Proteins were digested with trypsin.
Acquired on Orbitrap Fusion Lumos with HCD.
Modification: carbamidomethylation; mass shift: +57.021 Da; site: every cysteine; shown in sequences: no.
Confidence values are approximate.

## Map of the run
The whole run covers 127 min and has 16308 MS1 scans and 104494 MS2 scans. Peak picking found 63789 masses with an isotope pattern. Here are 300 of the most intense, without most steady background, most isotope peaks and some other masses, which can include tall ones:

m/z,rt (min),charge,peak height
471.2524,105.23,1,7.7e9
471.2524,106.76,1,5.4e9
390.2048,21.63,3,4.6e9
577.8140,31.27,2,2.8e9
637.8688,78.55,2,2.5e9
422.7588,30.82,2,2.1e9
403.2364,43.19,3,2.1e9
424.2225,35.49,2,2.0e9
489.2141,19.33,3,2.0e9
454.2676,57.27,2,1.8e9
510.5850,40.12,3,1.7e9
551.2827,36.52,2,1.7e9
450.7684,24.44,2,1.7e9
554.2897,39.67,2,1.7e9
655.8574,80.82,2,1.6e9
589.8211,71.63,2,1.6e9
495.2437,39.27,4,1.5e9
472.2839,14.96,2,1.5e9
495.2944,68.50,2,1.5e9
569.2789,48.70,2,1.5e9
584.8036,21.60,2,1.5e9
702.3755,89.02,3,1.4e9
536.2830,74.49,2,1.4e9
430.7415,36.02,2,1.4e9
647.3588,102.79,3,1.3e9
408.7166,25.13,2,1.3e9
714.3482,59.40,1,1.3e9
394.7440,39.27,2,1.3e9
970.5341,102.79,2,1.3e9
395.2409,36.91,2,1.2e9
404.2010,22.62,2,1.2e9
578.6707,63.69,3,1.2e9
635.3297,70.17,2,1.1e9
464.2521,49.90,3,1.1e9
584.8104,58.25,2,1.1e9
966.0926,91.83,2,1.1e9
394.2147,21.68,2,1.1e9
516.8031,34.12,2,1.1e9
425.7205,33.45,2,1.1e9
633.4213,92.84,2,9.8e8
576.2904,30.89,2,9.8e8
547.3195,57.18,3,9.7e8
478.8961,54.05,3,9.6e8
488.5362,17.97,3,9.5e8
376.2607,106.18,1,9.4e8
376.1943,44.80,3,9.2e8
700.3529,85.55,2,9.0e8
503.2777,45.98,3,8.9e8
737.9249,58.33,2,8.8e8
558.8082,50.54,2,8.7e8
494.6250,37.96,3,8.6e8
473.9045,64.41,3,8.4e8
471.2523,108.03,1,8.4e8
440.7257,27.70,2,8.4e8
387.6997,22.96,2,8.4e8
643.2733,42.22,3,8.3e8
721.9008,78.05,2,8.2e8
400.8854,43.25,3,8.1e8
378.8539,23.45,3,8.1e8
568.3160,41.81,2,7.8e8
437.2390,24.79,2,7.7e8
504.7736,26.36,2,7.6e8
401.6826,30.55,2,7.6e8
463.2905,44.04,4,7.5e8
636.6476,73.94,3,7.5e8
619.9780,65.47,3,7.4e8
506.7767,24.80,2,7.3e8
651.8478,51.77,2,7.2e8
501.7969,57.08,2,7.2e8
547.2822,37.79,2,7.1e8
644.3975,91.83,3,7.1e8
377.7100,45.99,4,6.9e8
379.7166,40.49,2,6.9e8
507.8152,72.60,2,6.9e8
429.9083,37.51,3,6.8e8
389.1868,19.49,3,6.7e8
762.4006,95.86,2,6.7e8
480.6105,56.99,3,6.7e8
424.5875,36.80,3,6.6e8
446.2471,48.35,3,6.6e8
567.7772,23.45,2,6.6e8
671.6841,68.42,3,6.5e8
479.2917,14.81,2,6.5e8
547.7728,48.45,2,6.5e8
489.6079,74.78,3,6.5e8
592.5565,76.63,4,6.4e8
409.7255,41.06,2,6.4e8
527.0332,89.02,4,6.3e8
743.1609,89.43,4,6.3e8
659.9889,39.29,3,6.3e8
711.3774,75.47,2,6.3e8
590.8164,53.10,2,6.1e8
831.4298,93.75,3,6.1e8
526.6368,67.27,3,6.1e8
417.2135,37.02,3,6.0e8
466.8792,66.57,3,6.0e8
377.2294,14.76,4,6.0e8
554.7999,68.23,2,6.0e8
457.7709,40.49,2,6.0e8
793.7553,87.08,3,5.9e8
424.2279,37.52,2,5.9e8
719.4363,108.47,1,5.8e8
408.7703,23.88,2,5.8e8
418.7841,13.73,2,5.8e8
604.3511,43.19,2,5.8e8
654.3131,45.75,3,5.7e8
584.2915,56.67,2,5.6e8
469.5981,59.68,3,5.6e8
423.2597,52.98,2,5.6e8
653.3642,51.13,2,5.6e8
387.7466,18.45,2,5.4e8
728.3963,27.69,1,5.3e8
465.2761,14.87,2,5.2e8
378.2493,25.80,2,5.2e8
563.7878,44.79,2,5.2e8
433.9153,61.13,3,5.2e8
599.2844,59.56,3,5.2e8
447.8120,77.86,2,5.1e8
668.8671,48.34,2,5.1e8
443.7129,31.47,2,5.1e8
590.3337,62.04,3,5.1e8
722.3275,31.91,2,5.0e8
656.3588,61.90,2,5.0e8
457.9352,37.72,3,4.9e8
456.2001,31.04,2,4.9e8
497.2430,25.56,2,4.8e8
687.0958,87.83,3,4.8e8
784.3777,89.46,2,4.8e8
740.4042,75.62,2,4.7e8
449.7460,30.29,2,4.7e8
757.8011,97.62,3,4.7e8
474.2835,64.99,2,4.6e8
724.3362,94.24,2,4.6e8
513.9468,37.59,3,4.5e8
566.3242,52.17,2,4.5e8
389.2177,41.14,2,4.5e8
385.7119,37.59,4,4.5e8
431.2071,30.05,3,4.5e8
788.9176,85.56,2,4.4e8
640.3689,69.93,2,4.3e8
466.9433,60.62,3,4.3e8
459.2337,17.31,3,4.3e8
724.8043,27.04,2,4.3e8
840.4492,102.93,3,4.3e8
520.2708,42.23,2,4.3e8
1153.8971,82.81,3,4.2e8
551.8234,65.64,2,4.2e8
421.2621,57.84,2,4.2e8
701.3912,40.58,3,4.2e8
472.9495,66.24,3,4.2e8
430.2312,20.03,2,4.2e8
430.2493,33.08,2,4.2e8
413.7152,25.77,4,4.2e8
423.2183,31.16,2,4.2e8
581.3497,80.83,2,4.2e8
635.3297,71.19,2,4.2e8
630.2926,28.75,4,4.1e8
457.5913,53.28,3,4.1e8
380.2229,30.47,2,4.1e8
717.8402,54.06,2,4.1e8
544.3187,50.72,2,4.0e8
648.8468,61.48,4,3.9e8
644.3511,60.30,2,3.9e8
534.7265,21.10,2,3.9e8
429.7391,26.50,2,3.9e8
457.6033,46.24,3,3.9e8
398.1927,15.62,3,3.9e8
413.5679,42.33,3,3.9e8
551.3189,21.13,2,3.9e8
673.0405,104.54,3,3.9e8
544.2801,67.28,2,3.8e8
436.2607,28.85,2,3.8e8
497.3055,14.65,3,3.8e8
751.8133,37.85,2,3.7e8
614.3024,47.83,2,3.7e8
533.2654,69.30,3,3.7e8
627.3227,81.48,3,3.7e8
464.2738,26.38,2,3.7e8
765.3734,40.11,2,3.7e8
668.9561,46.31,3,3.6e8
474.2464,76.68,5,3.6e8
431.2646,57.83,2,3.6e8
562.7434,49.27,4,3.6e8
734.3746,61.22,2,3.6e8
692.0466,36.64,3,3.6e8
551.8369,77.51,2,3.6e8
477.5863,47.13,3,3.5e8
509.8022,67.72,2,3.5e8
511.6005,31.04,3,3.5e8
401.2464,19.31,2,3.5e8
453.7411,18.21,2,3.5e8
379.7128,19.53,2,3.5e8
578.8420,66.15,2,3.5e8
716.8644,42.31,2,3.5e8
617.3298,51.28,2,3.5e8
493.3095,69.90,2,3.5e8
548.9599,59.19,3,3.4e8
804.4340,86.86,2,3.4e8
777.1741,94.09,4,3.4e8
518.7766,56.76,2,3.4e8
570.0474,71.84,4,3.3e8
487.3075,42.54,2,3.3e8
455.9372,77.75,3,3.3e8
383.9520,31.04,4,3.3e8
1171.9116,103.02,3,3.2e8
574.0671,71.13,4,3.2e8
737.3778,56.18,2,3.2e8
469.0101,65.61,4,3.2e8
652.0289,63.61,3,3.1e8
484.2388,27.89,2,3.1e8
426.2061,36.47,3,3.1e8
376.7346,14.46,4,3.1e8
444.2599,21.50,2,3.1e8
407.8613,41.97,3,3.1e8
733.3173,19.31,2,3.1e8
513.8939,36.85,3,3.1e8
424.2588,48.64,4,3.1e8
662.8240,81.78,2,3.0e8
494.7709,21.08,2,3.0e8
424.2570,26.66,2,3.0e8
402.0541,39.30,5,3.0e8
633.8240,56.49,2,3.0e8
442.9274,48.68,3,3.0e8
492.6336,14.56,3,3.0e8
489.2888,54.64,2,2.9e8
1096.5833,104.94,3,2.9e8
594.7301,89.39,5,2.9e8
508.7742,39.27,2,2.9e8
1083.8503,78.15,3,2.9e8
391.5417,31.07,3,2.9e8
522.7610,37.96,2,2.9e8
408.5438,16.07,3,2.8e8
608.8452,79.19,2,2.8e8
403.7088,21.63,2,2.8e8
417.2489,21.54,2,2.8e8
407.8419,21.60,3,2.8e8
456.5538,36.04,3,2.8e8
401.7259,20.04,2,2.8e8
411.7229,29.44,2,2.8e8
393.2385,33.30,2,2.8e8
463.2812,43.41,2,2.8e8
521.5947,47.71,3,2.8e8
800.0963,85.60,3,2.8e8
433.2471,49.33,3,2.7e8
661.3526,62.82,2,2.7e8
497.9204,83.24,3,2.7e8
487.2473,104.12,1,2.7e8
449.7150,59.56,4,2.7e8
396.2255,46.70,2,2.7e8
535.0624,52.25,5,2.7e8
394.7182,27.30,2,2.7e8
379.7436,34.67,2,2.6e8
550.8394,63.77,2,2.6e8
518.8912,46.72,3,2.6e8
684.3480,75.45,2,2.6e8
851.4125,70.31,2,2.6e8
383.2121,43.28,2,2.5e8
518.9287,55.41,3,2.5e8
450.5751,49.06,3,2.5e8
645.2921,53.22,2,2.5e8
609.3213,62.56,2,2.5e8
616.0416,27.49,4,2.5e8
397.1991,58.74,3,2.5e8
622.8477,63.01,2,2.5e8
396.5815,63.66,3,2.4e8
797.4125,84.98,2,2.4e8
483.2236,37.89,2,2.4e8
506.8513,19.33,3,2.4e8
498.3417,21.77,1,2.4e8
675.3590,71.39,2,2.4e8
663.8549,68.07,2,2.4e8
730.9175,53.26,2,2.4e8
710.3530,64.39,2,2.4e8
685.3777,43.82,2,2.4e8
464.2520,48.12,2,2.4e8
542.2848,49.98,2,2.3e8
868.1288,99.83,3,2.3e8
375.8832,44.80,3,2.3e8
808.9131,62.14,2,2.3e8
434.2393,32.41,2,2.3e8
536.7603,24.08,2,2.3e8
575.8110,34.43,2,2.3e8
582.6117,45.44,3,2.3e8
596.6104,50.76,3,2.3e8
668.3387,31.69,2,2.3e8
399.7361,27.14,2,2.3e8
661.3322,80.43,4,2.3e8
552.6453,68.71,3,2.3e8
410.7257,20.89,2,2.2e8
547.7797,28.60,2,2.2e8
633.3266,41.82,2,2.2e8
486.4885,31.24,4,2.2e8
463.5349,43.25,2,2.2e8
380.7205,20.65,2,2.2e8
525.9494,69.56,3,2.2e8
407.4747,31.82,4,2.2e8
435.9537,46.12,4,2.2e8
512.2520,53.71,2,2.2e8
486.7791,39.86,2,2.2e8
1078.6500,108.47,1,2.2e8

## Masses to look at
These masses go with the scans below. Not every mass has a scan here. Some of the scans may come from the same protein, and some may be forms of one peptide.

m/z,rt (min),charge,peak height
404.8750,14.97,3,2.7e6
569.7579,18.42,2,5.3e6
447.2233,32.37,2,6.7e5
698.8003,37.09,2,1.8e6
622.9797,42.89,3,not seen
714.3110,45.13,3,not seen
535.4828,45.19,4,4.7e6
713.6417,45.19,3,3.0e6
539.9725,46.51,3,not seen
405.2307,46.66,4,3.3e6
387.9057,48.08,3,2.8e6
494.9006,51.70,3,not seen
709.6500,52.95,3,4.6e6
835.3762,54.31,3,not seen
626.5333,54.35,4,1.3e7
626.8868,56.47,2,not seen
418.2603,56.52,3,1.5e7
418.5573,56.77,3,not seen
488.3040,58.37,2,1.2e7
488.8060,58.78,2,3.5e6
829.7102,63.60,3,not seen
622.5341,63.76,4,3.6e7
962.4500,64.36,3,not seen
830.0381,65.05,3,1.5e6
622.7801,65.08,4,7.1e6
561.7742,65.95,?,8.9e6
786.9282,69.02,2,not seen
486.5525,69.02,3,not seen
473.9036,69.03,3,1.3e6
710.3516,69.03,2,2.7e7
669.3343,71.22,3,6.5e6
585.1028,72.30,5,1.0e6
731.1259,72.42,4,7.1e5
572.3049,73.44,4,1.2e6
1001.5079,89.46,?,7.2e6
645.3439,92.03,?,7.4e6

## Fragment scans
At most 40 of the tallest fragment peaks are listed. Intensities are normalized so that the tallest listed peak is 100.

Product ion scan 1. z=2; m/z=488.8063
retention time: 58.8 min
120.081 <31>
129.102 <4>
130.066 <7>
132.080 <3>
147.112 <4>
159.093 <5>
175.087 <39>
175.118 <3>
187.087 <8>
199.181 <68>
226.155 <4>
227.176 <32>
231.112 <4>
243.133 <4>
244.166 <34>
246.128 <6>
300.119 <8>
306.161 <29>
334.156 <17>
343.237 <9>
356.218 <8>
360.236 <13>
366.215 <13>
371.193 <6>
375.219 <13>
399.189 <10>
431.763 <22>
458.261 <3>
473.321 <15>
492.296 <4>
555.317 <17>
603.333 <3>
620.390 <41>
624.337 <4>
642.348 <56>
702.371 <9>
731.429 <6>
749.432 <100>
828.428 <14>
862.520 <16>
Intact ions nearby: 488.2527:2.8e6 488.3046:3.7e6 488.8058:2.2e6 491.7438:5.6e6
What it could be:
* LLEFLGRK with an M+1 precursor | 0.99
Peaks accounted for:
imm(F) 120.08
y1-H2O 129.10
y1 147.11
a2 199.18
b2 227.18
int. LE 243.13
b3 356.22
y3 360.24
y6-H2O++ 366.22
y6++ 375.22
y7++ 431.76
y4 473.32
y5 620.39
y6-H2O 731.43
y6 749.43
y7 862.52

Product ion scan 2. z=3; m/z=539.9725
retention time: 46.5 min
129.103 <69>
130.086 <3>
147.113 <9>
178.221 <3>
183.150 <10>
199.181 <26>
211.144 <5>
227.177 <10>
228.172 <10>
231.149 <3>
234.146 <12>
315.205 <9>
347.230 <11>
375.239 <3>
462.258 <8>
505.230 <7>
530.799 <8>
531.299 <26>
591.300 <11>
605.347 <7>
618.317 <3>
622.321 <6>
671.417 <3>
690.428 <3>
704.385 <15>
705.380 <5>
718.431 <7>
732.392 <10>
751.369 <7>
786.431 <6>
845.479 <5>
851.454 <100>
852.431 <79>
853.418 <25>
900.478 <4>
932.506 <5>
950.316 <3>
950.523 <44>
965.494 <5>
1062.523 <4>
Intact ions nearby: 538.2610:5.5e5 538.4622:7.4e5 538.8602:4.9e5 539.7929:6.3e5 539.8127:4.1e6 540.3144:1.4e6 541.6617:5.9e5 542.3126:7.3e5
What it could be:
* VRVYSLNDDLKPAK | 0.90
Peaks accounted for:
y1-H2O 129.10
y1-NH3 130.09
y1 147.11
y3 315.21
b5 605.35
y6 671.42
a6 690.43
b6 718.43
y7 786.43
y8 900.48
b9 1062.52
Likely co-fragmented peptide: KVFIEDISK (2+, m/z 539.81): b2 228.17, y2 234.15, y3 347.23, b3 375.24, y4 462.26, y5 591.30, y6 704.39, b6 732.39, b7 845.48, y7 851.45, y8 950.52

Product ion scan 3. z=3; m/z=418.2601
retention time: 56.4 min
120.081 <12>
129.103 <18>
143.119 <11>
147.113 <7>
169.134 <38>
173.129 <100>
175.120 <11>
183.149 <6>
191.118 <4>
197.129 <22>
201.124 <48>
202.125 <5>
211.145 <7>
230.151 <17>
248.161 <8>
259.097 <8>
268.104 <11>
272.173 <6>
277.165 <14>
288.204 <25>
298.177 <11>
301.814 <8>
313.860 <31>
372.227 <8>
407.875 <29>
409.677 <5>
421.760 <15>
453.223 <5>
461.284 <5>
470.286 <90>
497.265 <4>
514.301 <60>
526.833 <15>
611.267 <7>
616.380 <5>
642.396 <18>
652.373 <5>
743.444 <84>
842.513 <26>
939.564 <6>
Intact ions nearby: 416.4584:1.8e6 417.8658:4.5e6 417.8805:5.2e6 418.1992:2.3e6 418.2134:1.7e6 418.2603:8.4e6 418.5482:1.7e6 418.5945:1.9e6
What it could be:
* SLLPVTKPEIR | 0.99
Peaks accounted for:
int. PV-CO 169.13
a2 173.13
y1 175.12
int. LP-CO 183.15
int. PV 197.13
b2 201.12
b2 M+1 202.13
int. LP 211.15
int. TK 230.15
y2 288.20
int. PVT 298.18
y8+++ 313.86
y6++ 372.23
y7++ 421.76
y8-H2O++ 461.28
y8++ 470.29
y4 514.30
y9++ 526.83
y5 642.40
int. PVTKPE 652.37
y6 743.44
y7 842.51
y8 939.56

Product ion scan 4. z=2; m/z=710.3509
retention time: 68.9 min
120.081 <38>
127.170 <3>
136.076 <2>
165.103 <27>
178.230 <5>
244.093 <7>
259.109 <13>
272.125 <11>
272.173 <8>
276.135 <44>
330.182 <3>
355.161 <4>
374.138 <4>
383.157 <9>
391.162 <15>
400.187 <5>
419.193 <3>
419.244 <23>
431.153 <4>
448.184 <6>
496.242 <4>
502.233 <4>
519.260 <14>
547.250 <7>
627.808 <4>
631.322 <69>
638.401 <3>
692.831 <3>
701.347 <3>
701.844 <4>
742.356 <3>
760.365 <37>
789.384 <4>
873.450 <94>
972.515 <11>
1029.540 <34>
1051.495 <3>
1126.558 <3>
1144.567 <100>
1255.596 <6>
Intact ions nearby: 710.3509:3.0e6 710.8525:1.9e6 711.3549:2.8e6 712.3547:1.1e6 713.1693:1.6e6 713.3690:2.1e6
What it could be:
* FQDGVLEPDFPR | 0.99
Peaks accounted for:
imm(F) 120.08
int. QD 244.09
b2-NH3 259.11
int. DGV 272.13
y2 272.17
b2 276.14
b3-NH3 374.14
b3 391.16
int. QDGV 400.19
y3 419.24
b4-NH3 431.15
b4 448.18
a5 519.26
b5 547.25
y11-H2O++ 627.81
y5 631.32
precursor-H2O++ 701.35
precursor-NH3++ 701.84
y6-H2O 742.36
y6 760.37
b7 789.38
y7 873.45
y8 972.52
y9 1029.54
y10-H2O 1126.56
y10 1144.57
y11-NH3 1255.60

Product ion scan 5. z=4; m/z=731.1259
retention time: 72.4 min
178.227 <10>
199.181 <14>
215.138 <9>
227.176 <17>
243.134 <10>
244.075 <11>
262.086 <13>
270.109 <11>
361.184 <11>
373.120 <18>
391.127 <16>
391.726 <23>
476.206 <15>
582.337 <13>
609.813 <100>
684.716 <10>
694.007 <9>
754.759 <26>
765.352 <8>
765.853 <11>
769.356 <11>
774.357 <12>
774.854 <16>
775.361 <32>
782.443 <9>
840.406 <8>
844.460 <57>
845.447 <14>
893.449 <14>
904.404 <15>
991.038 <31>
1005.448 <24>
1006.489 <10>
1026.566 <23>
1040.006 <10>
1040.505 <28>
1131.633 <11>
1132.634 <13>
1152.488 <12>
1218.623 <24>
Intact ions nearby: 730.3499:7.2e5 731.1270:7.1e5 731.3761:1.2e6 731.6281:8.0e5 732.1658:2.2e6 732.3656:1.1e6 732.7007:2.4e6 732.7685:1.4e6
What it could be:
* CTEPGDPLAGTATIHLYVKDPARPWR | 0.60
Peaks accounted for:
b2-H2O 244.08
b2 262.09
int. PGD 270.11
b3-H2O 373.12
b3 391.13
y6++ 391.73
y18+++ 684.72
y20+++ 754.76
y6 782.44
y23+++ 844.46
y17++ 991.04
y18++ 1026.57
y20++ 1131.63
b12-H2O 1152.49

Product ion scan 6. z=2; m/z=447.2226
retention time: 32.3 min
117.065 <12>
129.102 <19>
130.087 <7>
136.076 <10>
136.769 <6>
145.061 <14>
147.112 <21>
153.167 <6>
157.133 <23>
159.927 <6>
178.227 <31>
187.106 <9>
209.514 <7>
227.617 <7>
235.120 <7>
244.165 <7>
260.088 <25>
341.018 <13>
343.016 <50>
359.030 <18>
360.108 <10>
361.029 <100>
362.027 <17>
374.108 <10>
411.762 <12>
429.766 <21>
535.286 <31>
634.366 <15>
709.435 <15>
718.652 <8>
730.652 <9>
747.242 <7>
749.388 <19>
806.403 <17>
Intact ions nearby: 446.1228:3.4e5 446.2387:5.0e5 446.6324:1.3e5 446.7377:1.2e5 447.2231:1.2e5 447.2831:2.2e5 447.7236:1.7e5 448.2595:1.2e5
What it could be:
* SGDVTTWK | 0.99
Peaks accounted for:
a2 117.07
y1-H2O 129.10
y1-NH3 130.09
b2 145.06
y1 147.11
b3 260.09
y4 535.29
y6 749.39
y7 806.40

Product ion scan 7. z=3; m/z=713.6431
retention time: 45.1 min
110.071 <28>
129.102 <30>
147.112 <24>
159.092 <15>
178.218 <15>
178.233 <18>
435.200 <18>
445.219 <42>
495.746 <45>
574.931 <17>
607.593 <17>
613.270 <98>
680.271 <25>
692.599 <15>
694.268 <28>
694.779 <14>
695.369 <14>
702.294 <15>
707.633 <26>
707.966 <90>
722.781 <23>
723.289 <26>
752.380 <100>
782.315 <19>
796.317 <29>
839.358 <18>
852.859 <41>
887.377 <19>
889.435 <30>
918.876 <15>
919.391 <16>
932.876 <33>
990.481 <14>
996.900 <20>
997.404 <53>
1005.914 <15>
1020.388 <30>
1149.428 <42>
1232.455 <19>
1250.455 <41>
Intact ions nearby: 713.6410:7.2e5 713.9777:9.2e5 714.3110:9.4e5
What it could be:
* WDDRSCAEETHGFICQK | 0.99
Peaks accounted for:
imm(H) 110.07
y1-H2O 129.10
y1 147.11
imm(W) 159.09
y3 435.20
y7++ 445.22
y8++ 495.75
y14+++ 574.93
y15+++ 613.27
b11++ 694.27
precursor-H2O+++ 707.63
precursor-NH3+++ 707.97
b12++ 722.78
b12++ M+1 723.29
y6 752.38
b13++ 796.32
b14++ 852.86
y7 889.44
y15++ 919.39
b15++ 932.88
y8 990.48
b16++ 996.90
b8 1020.39
b9 1149.43
b10-H2O 1232.46
b10 1250.46

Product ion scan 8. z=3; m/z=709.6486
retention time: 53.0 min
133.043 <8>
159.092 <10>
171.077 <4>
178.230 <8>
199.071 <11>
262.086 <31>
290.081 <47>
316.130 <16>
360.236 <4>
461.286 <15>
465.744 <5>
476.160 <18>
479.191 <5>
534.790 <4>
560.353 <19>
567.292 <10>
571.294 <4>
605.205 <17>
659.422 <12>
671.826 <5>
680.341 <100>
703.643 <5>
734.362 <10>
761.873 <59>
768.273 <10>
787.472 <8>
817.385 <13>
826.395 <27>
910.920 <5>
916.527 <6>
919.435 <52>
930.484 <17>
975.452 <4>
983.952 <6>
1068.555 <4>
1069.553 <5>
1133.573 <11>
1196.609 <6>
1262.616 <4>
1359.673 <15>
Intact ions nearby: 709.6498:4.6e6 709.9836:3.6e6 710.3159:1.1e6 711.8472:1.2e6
What it could be:
* CEWEYPEGCEQVVTGRK | 0.99
Peaks accounted for:
a1 133.04
imm(W) 159.09
a2 262.09
b2 290.08
int. EW 316.13
y3 360.24
y4 461.29
b3 476.16
int. WEY 479.19
y5 560.35
y10++ 567.29
b4 605.21
y6 659.42
y12-NH3++ 671.83
y12++ 680.34
precursor-H2O+++ 703.64
y13++ 761.87
b5 768.27
y7 787.47
y14-H2O++ 817.39
y14++ 826.40
y15-NH3++ 910.92
y8 916.53
y15++ 919.44
y16-NH3++ 975.45
y16++ 983.95
y10 1133.57
y11 1262.62
y12 1359.67
Likely co-fragmented peptide: RGHLFLQTDQPVYNPGQR (3+, m/z 709.37): y5 571.29, y6 734.36, y8 930.48, b9 1068.56

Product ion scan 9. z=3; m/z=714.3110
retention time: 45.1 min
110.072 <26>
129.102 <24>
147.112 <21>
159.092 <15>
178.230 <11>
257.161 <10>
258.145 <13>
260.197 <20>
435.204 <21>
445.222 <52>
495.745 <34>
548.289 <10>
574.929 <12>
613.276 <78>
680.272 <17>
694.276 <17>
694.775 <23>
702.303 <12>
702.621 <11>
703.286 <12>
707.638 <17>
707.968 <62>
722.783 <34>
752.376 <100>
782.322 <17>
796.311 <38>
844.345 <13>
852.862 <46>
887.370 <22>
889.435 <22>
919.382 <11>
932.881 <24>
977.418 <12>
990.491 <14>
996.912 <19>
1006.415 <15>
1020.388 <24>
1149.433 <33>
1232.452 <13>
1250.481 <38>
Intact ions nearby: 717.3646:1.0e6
What it could be:
* WDDRSCAEETHGFICQK with an M+2 precursor | 0.99
Peaks accounted for:
imm(H) 110.07
y1-H2O 129.10
y1 147.11
imm(W) 159.09
y2-H2O 257.16
y2-NH3 258.15
y3 435.20
y7++ 445.22
y8++ 495.75
y4 548.29
y14+++ 574.93
y15+++ 613.28
b11++ 694.28
b11++ M+1 694.78
precursor-H2O+++ 707.64
precursor-NH3+++ 707.97
b12++ 722.78
y6 752.38
b13++ 796.31
b14-NH3++ 844.35
b14++ 852.86
y7 889.44
b15++ 932.88
y8 990.49
b16++ 996.91
b8 1020.39
b9 1149.43
b10-H2O 1232.45
b10 1250.48

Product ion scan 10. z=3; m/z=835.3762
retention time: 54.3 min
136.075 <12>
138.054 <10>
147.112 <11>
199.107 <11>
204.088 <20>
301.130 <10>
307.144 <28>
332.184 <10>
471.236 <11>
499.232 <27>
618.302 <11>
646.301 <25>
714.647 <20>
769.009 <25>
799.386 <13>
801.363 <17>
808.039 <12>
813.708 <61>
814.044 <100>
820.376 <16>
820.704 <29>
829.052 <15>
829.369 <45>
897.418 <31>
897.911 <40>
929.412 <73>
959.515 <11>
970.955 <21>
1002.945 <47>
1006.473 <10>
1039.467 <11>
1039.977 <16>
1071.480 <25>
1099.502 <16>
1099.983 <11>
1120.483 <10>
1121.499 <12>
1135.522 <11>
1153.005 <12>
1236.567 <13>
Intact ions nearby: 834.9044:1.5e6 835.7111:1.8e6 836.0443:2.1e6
What it could be:
* TPYHFPTM(+15.99)EFTENNDRTVCK with an M+1 precursor | 0.98
Peaks accounted for:
imm(Y) 136.08
y1 147.11
b2 199.11
int. YH 301.13
y2 307.14
y5++ 332.18
a4 471.24
b4 499.23
a5 618.30
b5 646.30
y18+++ 769.01
y19+++ 801.36
precursor-CH4SO+++ 813.71
precursor-CH4SO+++ M+1 814.04
precursor-NH3+++ 829.37
y15-CH4SO++ 897.42
y15++ 929.41
y16++ 1002.95
y8 1006.47
y17++ 1071.48
b9 1120.48
y9 1135.52
y18++ 1153.01
y10 1236.57

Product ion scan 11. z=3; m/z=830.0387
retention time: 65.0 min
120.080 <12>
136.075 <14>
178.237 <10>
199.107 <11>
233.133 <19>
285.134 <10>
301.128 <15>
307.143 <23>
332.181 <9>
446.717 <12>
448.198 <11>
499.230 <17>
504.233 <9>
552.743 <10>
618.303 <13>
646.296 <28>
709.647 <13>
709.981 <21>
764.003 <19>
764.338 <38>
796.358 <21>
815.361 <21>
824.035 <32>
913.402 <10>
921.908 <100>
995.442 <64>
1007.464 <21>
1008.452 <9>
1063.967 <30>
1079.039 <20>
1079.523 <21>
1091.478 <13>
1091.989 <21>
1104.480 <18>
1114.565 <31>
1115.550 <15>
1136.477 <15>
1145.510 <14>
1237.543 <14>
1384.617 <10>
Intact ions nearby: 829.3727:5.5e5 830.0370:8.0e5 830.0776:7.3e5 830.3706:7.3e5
What it could be:
* TPYHFPTMEFTEN(+0.98)NDRTVCK | 0.90
* TPYHFPTMEFTENN(+0.98)DRTVCK | 0.10
Peaks accounted for, taking the likeliest candidate:
imm(F) 120.08
imm(Y) 136.08
b2 199.11
int. HF 285.13
int. YH 301.13
y2 307.14
y5++ 332.18
y7++ 446.72
int. YHF 448.20
b4 499.23
y8++ 504.23
b9++ 552.74
a5 618.30
b5 646.30
y17+++ 709.65
y17+++ M+1 709.98
y18+++ 764.00
y18+++ M+1 764.34
y19+++ 796.36
precursor-H2O+++ 824.04
y15-NH3++ 913.40
y15++ 921.91
y16++ 995.44
y8 1007.46
y17++ 1063.97
b18++ 1091.48
b18++ M+1 1091.99
b9 1104.48
y18-H2O++ 1136.48
y18++ 1145.51
y10 1237.54
y11 1384.62

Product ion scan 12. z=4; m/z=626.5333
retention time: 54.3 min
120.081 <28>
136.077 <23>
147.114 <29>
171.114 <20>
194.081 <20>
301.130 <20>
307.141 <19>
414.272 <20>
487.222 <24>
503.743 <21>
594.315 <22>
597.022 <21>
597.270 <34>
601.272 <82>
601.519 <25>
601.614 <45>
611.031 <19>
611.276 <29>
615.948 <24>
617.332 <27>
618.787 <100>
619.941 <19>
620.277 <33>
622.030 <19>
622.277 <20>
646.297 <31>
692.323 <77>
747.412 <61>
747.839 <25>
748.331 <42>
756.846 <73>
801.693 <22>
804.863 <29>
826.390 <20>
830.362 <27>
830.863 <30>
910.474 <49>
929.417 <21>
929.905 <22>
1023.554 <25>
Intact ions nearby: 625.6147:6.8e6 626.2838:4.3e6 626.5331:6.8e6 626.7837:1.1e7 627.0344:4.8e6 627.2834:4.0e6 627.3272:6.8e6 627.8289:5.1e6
Compared with scan 11, this peptide measures about 15.01 Da heavier. The peaks in common include scan 11's b5 and y2. Moved by the same mass, divided by the ion's charge: scan 11's y15++ to 929.42.
What it could be:
* TPYHFPTM(+15.99)EFTENNDRTVCK | 0.90
Peaks accounted for:
imm(F) 120.08
imm(Y) 136.08
y1 147.11
a2 171.11
int. YH 301.13
y2 307.14
b8-H2O++ 487.22
y8++ 503.74
y19++++ 601.27
y19++++ M+1 601.52
y10++ 618.79
y15+++ 619.94
y15+++ M+1 620.28
precursor-H2O++++ 622.03
precursor-NH3++++ 622.28
b5 646.30
y11++ 692.32
y12-H2O++ 747.84
y12-NH3++ 748.33
y12++ 756.85
b7-H2O 826.39
y13++ 830.36
y13++ M+1 830.86
y15++ 929.42
Likely co-fragmented peptide: ETLYSVM(+15.99)PGLK (2+, m/z 627.33): y4 414.27, y7 747.41, y8 910.47, y9 1023.55

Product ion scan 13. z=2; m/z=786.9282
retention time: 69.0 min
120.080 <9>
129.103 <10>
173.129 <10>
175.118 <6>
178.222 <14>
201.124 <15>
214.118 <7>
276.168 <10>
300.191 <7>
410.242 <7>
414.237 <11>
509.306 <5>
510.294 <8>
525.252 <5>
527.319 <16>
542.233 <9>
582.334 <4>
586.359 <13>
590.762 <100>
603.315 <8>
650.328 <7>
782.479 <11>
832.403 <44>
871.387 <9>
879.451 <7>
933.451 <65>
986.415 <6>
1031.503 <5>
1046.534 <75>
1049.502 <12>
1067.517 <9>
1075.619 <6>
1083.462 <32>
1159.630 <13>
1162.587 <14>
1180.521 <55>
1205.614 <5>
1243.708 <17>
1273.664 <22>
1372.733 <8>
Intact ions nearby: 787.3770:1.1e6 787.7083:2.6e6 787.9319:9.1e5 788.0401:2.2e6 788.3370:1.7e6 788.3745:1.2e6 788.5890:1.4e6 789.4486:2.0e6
What it could be:
* TVVNIITPSCIAER | 0.99
Peaks accounted for:
a2 173.13
y1 175.12
b2 201.12
int. VN 214.12
b3 300.19
b4 414.24
b5-H2O 509.31
b5-NH3 510.29
b5 527.32
y7 832.40
y8 933.45
y9 1046.53
y10 1159.63
y11 1273.66
y12 1372.73

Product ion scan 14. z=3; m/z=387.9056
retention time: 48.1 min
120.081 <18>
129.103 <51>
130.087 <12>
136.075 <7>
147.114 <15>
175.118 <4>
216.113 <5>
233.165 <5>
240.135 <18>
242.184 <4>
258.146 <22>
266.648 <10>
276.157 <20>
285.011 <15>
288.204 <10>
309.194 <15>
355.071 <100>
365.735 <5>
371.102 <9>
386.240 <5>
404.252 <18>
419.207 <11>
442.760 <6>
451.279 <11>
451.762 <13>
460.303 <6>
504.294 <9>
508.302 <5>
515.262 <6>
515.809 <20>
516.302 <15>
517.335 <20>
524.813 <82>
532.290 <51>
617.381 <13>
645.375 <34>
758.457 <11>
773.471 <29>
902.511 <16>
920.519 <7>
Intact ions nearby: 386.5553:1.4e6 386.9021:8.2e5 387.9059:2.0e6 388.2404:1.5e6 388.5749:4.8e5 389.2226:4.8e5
What it could be:
* LFRDILKEK | 0.99
Peaks accounted for:
imm(F) 120.08
y1-H2O 129.10
y1-NH3 130.09
y1 147.11
a2 233.17
y2-H2O 258.15
b4++ 266.65
y2 276.16
y3-H2O 386.24
y3 404.25
int. FRD 419.21
y7++ 451.28
a4 504.29
b8++ 508.30
b4-NH3 515.26
y8-H2O++ 515.81
y8-NH3++ 516.30
y4 517.34
y8++ 524.81
b4 532.29
a5 617.38
b5 645.38
b6 758.46

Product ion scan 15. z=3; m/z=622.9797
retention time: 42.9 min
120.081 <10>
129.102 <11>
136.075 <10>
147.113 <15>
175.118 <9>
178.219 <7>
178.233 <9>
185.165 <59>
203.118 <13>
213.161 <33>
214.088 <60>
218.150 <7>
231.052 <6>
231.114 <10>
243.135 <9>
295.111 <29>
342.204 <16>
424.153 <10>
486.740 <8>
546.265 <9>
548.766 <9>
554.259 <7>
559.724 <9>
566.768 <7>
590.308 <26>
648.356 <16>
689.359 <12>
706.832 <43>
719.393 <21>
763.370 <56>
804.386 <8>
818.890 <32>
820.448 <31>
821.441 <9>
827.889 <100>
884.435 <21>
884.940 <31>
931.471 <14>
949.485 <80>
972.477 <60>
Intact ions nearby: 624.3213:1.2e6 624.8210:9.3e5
What it could be:
* VLELSESHPAN(+0.98)GEQTVR | 0.99
Peaks accounted for:
y1 175.12
a2 185.17
b2 213.16
int. LE 243.14
b3 342.20
y9++ 486.74
y10-H2O++ 546.27
y6 689.36
y13++ 706.83
y14++ 763.37
y7 804.39
y15-H2O++ 818.89
y15++ 827.89
y16++ 884.44
y16++ M+1 884.94
y9 972.48

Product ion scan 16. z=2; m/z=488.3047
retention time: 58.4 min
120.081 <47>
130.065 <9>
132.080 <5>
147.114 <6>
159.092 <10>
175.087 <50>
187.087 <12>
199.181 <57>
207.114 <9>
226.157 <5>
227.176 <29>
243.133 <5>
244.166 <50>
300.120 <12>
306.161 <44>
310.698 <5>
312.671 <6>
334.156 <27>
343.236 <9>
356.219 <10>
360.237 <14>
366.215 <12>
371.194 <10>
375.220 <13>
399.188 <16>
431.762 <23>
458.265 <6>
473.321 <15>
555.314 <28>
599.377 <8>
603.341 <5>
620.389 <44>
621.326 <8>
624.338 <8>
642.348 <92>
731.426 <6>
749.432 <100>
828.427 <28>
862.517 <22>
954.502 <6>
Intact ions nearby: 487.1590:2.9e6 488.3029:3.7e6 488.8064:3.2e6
What it could be:
* LLEFLGRK | 0.99
Peaks accounted for:
imm(F) 120.08
y1 147.11
a2 199.18
b2 227.18
int. LE 243.13
y5++ 310.70
b3 356.22
y3 360.24
y6-H2O++ 366.22
y6++ 375.22
y7++ 431.76
y4 473.32
y5 620.39
y6-H2O 731.43
y6 749.43
y7 862.52
Likely co-fragmented peptide: FWSPDVPK (2+, m/z 488.25): y2 244.17, b2 334.16, y3 343.24, y4 458.27, y5 555.31, y6 642.35, y7 828.43

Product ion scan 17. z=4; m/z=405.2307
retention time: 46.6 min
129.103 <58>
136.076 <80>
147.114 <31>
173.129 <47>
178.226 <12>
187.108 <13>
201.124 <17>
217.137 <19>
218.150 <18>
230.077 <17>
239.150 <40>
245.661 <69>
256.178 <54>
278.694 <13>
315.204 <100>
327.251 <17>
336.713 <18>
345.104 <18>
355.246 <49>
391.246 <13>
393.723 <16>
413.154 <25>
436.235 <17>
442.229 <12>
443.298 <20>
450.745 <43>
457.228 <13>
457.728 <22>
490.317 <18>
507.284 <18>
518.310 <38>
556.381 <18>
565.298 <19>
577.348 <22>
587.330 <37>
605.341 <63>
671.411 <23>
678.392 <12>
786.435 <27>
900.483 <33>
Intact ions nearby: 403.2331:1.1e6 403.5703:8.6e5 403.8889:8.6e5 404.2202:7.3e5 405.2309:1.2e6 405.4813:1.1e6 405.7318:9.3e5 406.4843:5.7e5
The same neutral mass as scan 2, in a different charge state and at about the same time. Recurring here: scan 2's b5, y1, y3, y6, y7 and y8.
What it could be:
* VRVYSLNDDLKPAK | 0.99
Peaks accounted for:
y1-H2O 129.10
imm(Y) 136.08
y1 147.11
y2-NH3 201.12
y2 218.15
int. ND 230.08
b2-NH3 239.15
b2 256.18
y5++ 278.69
y3 315.20
a3 327.25
int. NDD 345.10
b3 355.25
y7++ 393.72
y8-NH3++ 442.23
y4 443.30
y8++ 450.75
a4 490.32
y9++ 507.28
b4 518.31
y5 556.38
a5 577.35
b5-H2O 587.33
b5 605.34
y6 671.41
y7 786.44
y8 900.48

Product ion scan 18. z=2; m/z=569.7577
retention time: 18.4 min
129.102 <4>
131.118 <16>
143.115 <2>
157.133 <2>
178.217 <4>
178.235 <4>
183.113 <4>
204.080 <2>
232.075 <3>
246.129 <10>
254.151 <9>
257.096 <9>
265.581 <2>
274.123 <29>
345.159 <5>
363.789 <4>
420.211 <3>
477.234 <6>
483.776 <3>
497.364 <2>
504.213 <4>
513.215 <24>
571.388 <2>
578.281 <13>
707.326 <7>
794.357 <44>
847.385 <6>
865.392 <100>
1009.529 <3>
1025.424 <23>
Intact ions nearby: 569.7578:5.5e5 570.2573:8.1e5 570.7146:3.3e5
What it could be:
* LCASETGGSEK | 0.99
Peaks accounted for:
y1-H2O 129.10
int. CA-CO 204.08
int. CA 232.08
a2 246.13
b2 274.12
b3 345.16
y4 420.21
y5 477.23
y10-H2O++ 504.21
y10++ 513.22
y6 578.28
y7 707.33
y8 794.36
y9-H2O 847.39
y9 865.39
y10 1025.42

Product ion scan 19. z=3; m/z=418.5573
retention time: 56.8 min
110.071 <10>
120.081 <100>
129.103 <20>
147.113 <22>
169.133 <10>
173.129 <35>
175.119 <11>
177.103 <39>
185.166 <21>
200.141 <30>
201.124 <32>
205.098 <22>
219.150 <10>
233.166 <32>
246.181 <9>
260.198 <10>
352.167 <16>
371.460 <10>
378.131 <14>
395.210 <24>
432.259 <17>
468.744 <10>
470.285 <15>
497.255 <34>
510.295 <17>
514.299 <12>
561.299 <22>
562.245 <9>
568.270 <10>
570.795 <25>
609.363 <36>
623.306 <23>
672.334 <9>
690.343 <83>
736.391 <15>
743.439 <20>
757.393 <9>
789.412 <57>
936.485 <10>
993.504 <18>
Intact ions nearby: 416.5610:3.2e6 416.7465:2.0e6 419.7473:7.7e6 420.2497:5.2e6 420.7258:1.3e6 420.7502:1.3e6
What it could be:
* IFGFVEEERK | 0.99
Peaks accounted for:
imm(F) 120.08
y1-H2O 129.10
y1 147.11
int. FG-CO 177.10
int. FG 205.10
a2 233.17
int. FGF 352.17
y6++ 395.21
y3 432.26
y7++ 468.74
y8++ 497.26
y4 561.30
y9++ 570.80
y5-H2O 672.33
y5 690.34
y6 789.41
y7 936.49
y8 993.50

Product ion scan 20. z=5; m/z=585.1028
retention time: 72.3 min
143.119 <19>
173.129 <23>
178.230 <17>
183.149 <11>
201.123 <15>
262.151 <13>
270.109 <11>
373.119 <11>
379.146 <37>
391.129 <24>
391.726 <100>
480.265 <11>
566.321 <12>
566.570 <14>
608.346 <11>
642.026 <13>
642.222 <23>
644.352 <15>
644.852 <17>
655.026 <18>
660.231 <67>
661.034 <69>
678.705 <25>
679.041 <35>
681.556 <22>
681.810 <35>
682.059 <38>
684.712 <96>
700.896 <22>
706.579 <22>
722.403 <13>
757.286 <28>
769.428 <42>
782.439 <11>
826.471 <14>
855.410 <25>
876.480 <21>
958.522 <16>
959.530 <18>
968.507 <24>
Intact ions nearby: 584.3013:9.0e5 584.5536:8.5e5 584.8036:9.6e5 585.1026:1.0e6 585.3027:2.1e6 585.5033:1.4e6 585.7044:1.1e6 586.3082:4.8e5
What it could be:
* CTEPGDPLAGTATIHLYVKDPARPWR | 0.90
Peaks accounted for:
int. PGD 270.11
b3-H2O 373.12
b3 391.13
y6++ 391.73
y15+++ 608.35
y16+++ 642.03
b6-H2O 642.22
y10++ 644.35
y10++ M+1 644.85
b6 660.23
y17+++ 661.03
y18+++ 684.71
y11++ 700.90
y19+++ 722.40
b7 757.29
y12++ 769.43
y6 782.44
y14++ 876.48

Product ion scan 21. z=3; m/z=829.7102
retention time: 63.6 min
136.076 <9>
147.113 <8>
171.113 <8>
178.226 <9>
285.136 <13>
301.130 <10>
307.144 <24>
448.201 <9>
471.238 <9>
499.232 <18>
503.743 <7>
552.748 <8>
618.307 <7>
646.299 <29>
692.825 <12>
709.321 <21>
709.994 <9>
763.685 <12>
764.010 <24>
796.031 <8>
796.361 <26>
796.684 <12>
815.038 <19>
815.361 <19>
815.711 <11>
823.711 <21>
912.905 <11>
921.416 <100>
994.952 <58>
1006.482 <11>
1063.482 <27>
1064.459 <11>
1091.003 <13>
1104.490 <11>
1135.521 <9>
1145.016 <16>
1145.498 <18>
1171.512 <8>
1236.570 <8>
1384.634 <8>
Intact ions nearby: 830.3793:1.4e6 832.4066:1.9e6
Against scan 11, the neutral mass is about 0.99 Da lighter. Recurring here: that scan's b4, b5, b9, b9++ and y2. Shifted by that mass, divided by the ion's charge: scan 11's b18++ to 1091.00, y8 to 1006.48, y8++ to 503.74, y10 to 1236.57, y15++ to 921.42.
What it could be:
* TPYHFPTMEFTENNDRTVCK | 0.99
Peaks accounted for:
imm(Y) 136.08
y1 147.11
a2 171.11
int. HF 285.14
int. YH 301.13
y2 307.14
int. YHF 448.20
a4 471.24
b4 499.23
y8++ 503.74
b9++ 552.75
a5 618.31
b5 646.30
y17+++ 709.32
y19+++ 796.03
precursor-H2O+++ 823.71
y15-NH3++ 912.91
y15++ 921.42
y16++ 994.95
y8 1006.48
y17++ 1063.48
b18++ 1091.00
b9 1104.49
y9 1135.52
y18++ 1145.02
y10 1236.57

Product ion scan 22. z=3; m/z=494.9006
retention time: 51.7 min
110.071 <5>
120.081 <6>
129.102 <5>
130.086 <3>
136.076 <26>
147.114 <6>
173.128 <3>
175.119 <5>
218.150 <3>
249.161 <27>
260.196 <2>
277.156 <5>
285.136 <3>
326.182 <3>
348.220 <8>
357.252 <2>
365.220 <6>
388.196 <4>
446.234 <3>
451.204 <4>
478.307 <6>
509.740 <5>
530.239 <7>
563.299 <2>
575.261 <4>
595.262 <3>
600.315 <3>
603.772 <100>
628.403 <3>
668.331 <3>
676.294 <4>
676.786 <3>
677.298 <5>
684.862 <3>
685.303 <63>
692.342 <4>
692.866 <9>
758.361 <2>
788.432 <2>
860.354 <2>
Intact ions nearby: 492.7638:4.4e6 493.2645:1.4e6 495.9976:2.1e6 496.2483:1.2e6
What it could be:
* LYGMNEEEWRR | 0.99
Peaks accounted for:
imm(Y) 136.08
y1 175.12
a2 249.16
b2 277.16
y5++ 388.20
y7++ 509.74
y8++ 575.26
y9-NH3++ 595.26
y9++ 603.77
y10-H2O++ 676.29
y10-NH3++ 676.79
y10++ 685.30
y5-NH3 758.36

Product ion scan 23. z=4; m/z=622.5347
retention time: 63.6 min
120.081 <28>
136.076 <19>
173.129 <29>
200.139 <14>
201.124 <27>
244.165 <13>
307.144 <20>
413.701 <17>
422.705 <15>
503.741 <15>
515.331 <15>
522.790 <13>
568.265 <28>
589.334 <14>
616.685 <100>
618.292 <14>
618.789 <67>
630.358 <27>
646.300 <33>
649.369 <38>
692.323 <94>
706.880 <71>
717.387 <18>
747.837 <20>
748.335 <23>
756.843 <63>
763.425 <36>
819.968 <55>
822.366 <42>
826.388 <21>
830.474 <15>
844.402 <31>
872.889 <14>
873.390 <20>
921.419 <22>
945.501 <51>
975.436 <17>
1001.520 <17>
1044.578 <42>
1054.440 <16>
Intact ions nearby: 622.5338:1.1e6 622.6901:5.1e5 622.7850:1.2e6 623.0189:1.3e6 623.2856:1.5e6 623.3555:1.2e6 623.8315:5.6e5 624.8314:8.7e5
Same neutral mass as scan 21, in a different charge state and at about the same time. Shared peaks include that scan's b5, y2, y8++ and y15++.
What it could be:
* TPYHFPTMEFTENNDRTVCK | 0.90
Peaks accounted for:
imm(F) 120.08
imm(Y) 136.08
int. TV-CO 173.13
int. TV 201.12
y2 307.14
b7-H2O++ 413.70
b7++ 422.71
y8++ 503.74
y9++ 568.27
y10++ 618.79
b5 646.30
y11++ 692.32
y12-H2O++ 747.84
y12-NH3++ 748.34
y12++ 756.84
y13++ 822.37
b7-H2O 826.39
b7 844.40
y14++ 872.89
y14++ M+1 873.39
y15++ 921.42
b8 975.44

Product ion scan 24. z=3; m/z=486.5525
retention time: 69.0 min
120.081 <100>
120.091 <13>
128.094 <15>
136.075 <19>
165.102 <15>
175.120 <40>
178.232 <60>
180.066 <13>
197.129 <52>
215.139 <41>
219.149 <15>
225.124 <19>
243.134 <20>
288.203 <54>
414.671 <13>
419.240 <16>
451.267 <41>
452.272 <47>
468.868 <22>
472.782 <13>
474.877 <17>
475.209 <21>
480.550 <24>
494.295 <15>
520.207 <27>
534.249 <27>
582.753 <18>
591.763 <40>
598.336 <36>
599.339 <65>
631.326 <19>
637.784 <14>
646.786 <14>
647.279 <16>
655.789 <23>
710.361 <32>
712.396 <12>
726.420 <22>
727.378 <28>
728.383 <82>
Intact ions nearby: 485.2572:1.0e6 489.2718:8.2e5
What it could be:
* FQDGVLEPDFPR and a calcium ion in place of two protons (+37.947 Da), position not fixed by the fragments | 0.90
Peaks accounted for:
imm(F) 120.08
y1 175.12
y3 419.24
precursor-H2O+++ 480.55
y9++ 534.25
y10-H2O++ 582.75
y10++ 591.76
y5 631.33
y11-H2O++ 646.79
y11-NH3++ 647.28
y11++ 655.79

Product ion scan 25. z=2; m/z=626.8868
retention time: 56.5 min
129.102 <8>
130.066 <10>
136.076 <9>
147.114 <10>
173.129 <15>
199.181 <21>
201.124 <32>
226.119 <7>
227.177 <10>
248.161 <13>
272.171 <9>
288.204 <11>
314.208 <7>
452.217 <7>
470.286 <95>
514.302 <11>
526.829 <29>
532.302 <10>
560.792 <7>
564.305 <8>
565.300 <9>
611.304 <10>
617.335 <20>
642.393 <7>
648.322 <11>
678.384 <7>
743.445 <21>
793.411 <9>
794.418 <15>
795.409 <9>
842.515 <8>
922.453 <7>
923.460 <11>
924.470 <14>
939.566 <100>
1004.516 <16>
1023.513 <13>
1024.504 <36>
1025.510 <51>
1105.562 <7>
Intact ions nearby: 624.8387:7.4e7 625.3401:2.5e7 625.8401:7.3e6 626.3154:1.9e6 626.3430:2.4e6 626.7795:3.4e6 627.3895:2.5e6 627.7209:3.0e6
The same neutral mass as scan 3, at another charge and at about the same time. Shared peaks include scan 3's y2, y4, y5, y6, y7, y8, y8++ and y9++.
What it could be:
* SLLPVTKPEIR | 0.99
Peaks accounted for:
a2 173.13
int. LL-CO 199.18
b2 201.12
int. LL 227.18
y2 288.20
b3 314.21
y8++ 470.29
y4 514.30
y9++ 526.83
y5 642.39
y6 743.45
y7 842.52
y8 939.57

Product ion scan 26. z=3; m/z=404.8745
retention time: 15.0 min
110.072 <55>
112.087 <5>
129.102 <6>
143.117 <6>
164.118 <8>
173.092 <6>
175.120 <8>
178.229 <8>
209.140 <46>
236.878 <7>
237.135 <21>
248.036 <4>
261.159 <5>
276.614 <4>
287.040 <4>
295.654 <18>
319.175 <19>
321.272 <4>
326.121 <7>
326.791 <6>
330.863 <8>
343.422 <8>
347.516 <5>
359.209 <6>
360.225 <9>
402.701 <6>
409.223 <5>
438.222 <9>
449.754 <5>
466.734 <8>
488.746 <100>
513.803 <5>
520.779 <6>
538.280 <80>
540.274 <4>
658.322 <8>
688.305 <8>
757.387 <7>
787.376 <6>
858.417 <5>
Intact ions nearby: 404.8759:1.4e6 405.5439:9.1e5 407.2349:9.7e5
What it could be:
* HVTAVDRDSGR | 0.99
Peaks accounted for:
imm(H) 110.07
imm(R-NH3) 112.09
int. TA 173.09
y1 175.12
a2 209.14
b2 237.14
y5++ 295.65
y3 319.18
y7++ 402.70
b4 409.22
y8++ 438.22
y9++ 488.75
y10++ 538.28
y6-NH3 688.31
y7-NH3 787.38
y8-NH3 858.42

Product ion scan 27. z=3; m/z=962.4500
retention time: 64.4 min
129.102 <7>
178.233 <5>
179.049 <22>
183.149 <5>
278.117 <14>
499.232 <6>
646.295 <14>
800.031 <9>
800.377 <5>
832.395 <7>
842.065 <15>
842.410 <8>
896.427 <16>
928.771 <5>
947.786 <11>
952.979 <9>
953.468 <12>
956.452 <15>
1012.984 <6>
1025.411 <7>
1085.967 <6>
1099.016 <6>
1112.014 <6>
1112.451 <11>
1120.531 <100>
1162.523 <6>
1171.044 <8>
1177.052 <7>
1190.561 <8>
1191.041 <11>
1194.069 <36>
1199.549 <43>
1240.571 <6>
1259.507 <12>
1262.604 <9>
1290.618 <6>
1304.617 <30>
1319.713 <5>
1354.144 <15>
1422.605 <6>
What it could be:
* VKPTELCAGHLIGGTDSCQGDSGGPLVC | 0.90
Peaks accounted for:
y1 179.05
y2 278.12
precursor-H2O+++ 956.45
b19++ 1012.98
b21++ 1099.02
b23-NH3++ 1162.52
b23++ 1171.04
b24-NH3++ 1191.04
b24++ 1199.55
b26++ 1304.62
b12 1319.71
b27++ 1354.14

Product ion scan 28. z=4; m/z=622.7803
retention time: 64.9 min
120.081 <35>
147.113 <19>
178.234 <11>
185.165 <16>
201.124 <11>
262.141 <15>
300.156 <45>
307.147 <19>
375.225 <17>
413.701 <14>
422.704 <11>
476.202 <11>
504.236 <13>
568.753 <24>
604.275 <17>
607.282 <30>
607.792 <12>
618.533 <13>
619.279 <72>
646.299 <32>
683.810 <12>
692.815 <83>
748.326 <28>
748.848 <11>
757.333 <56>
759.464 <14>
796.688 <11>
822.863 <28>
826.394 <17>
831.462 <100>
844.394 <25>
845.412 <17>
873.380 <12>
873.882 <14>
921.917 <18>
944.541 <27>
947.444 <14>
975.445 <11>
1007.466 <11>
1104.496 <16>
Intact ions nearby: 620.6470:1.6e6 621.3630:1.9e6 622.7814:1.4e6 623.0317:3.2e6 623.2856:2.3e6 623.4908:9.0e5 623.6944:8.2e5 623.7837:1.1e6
What it could be:
* TPYHFPTMEFTEN(+0.98)NDRTVCK | 0.50
* TPYHFPTMEFTENN(+0.98)DRTVCK | 0.45
Peaks accounted for, taking the likeliest candidate:
imm(F) 120.08
y1 147.11
int. TV 201.12
y2 307.15
b7-H2O++ 413.70
b7++ 422.70
y8++ 504.24
y9++ 568.75
precursor-NH3++++ 618.53
y10++ 619.28
b5 646.30
y11-H2O++ 683.81
y11++ 692.82
y12-H2O++ 748.33
y12++ 757.33
y13++ 822.86
b7-H2O 826.39
b7 844.39
y14++ 873.38
y14++ M+1 873.88
y15++ 921.92
a8 947.44
b8 975.45
y8 1007.47
b9 1104.50

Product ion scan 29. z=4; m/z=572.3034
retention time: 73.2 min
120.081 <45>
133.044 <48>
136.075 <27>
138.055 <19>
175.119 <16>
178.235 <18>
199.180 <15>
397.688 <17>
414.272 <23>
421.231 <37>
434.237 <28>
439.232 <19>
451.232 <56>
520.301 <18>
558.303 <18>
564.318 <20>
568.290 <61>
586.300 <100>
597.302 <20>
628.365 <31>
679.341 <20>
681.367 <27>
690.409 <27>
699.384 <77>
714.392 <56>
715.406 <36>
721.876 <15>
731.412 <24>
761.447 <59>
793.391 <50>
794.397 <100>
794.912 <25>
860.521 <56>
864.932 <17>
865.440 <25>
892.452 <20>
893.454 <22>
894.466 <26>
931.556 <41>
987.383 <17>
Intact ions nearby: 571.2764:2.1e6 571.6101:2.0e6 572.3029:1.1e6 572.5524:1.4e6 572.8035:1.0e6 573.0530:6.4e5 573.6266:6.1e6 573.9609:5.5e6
What it could be:
* HSITFLCGDGGPLAVAAVVHHK | 0.99
Peaks accounted for:
imm(F) 120.08
imm(C(cam)) 133.04
y3 421.23
b4 439.23
y4 520.30
a5 558.30
b5-H2O 568.29
b5 586.30
y13++ 628.37
b6-H2O 681.37
y6 690.41
b6 699.38
y15++ 714.39
y7 761.45
y16++ 794.40
y8 860.52
y9 931.56

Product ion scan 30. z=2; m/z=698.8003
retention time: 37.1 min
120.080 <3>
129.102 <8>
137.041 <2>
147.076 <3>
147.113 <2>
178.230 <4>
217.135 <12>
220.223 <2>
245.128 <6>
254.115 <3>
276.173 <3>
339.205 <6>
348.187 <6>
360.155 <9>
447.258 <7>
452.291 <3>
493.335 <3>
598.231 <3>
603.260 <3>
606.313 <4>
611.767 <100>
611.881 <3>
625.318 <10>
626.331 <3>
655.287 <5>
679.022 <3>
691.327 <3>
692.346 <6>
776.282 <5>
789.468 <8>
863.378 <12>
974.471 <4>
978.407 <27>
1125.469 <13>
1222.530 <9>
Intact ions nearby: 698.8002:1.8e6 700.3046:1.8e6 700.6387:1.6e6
What it could be:
* SSPFDGDEDVSNK | 0.99
Peaks accounted for:
imm(F) 120.08
y1-H2O 129.10
a2 147.08
y1 147.11
int. PF-CO 217.14
int. PF 245.13
b3-H2O 254.12
y3 348.19
int. PFD 360.16
y4 447.26
y11-NH3++ 603.26
y11++ 611.77
y12++ 655.29
y6 691.33
y8 863.38
y9 978.41
y10 1125.47
y11 1222.53

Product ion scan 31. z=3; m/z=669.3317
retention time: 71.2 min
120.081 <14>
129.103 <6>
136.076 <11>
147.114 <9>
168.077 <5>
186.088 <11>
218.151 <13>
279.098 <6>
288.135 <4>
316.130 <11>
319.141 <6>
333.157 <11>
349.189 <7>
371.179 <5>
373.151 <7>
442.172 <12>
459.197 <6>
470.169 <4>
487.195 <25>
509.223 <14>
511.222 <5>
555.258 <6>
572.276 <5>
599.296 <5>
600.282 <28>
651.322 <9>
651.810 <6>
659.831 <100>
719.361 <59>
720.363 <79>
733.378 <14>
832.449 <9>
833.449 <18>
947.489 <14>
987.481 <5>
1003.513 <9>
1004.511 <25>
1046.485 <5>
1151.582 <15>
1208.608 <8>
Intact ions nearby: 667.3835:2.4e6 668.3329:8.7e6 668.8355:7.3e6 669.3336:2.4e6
What it could be:
* YDYVFPENGLVAYRDGK | 0.90
Peaks accounted for:
imm(F) 120.08
y1-H2O 129.10
imm(Y) 136.08
y1 147.11
b2 279.10
y12-NH3++ 651.32
y12++ 659.83
y13++ 733.38
Likely co-fragmented peptide: QGFGNLPICMAK (2+, m/z 668.33): b2 186.09, y2 218.15, b3 333.16, y3 349.19, y4 509.22, y6 719.36, y9 1003.51

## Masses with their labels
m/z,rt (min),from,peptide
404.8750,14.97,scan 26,HVTAVDRDSGR
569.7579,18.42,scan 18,LCASETGGSEK
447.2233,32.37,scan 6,SGDVTTWK
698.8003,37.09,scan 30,SSPFDGDEDVSNK
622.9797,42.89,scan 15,VLELSESHPAN(+0.98)GEQTVR
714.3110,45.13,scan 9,WDDRSCAEETHGFICQK with an M+2 precursor
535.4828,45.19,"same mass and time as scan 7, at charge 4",WDDRSCAEETHGFICQK
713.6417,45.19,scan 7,WDDRSCAEETHGFICQK
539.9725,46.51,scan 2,VRVYSLNDDLKPAK
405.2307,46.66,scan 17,VRVYSLNDDLKPAK
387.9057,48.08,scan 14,LFRDILKEK
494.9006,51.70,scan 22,LYGMNEEEWRR
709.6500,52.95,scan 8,CEWEYPEGCEQVVTGRK
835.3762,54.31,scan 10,TPYHFPTM(+15.99)EFTENNDRTVCK with an M+1 precursor
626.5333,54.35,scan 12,TPYHFPTM(+15.99)EFTENNDRTVCK
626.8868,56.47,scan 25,SLLPVTKPEIR
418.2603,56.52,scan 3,SLLPVTKPEIR
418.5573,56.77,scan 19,IFGFVEEERK
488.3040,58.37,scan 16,LLEFLGRK
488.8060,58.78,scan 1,LLEFLGRK with an M+1 precursor
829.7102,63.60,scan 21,TPYHFPTMEFTENNDRTVCK
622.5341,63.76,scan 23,TPYHFPTMEFTENNDRTVCK
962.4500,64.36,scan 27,VKPTELCAGHLIGGTDSCQGDSGGPLVC
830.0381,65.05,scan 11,TPYHFPTMEFTEN(+0.98)NDRTVCK (site uncertain)
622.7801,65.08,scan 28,TPYHFPTMEFTEN(+0.98)NDRTVCK (site uncertain)
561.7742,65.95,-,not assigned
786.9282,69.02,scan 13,TVVNIITPSCIAER
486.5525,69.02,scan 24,FQDGVLEPDFPR with a calcium ion in place of two protons (+37.947 Da) (unlocalised)
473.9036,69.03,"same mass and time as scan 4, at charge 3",FQDGVLEPDFPR
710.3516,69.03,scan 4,FQDGVLEPDFPR
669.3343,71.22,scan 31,YDYVFPENGLVAYRDGK
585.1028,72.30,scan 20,CTEPGDPLAGTATIHLYVKDPARPWR
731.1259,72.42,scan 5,CTEPGDPLAGTATIHLYVKDPARPWR (uncertain)
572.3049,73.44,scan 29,HSITFLCGDGGPLAVAAVVHHK
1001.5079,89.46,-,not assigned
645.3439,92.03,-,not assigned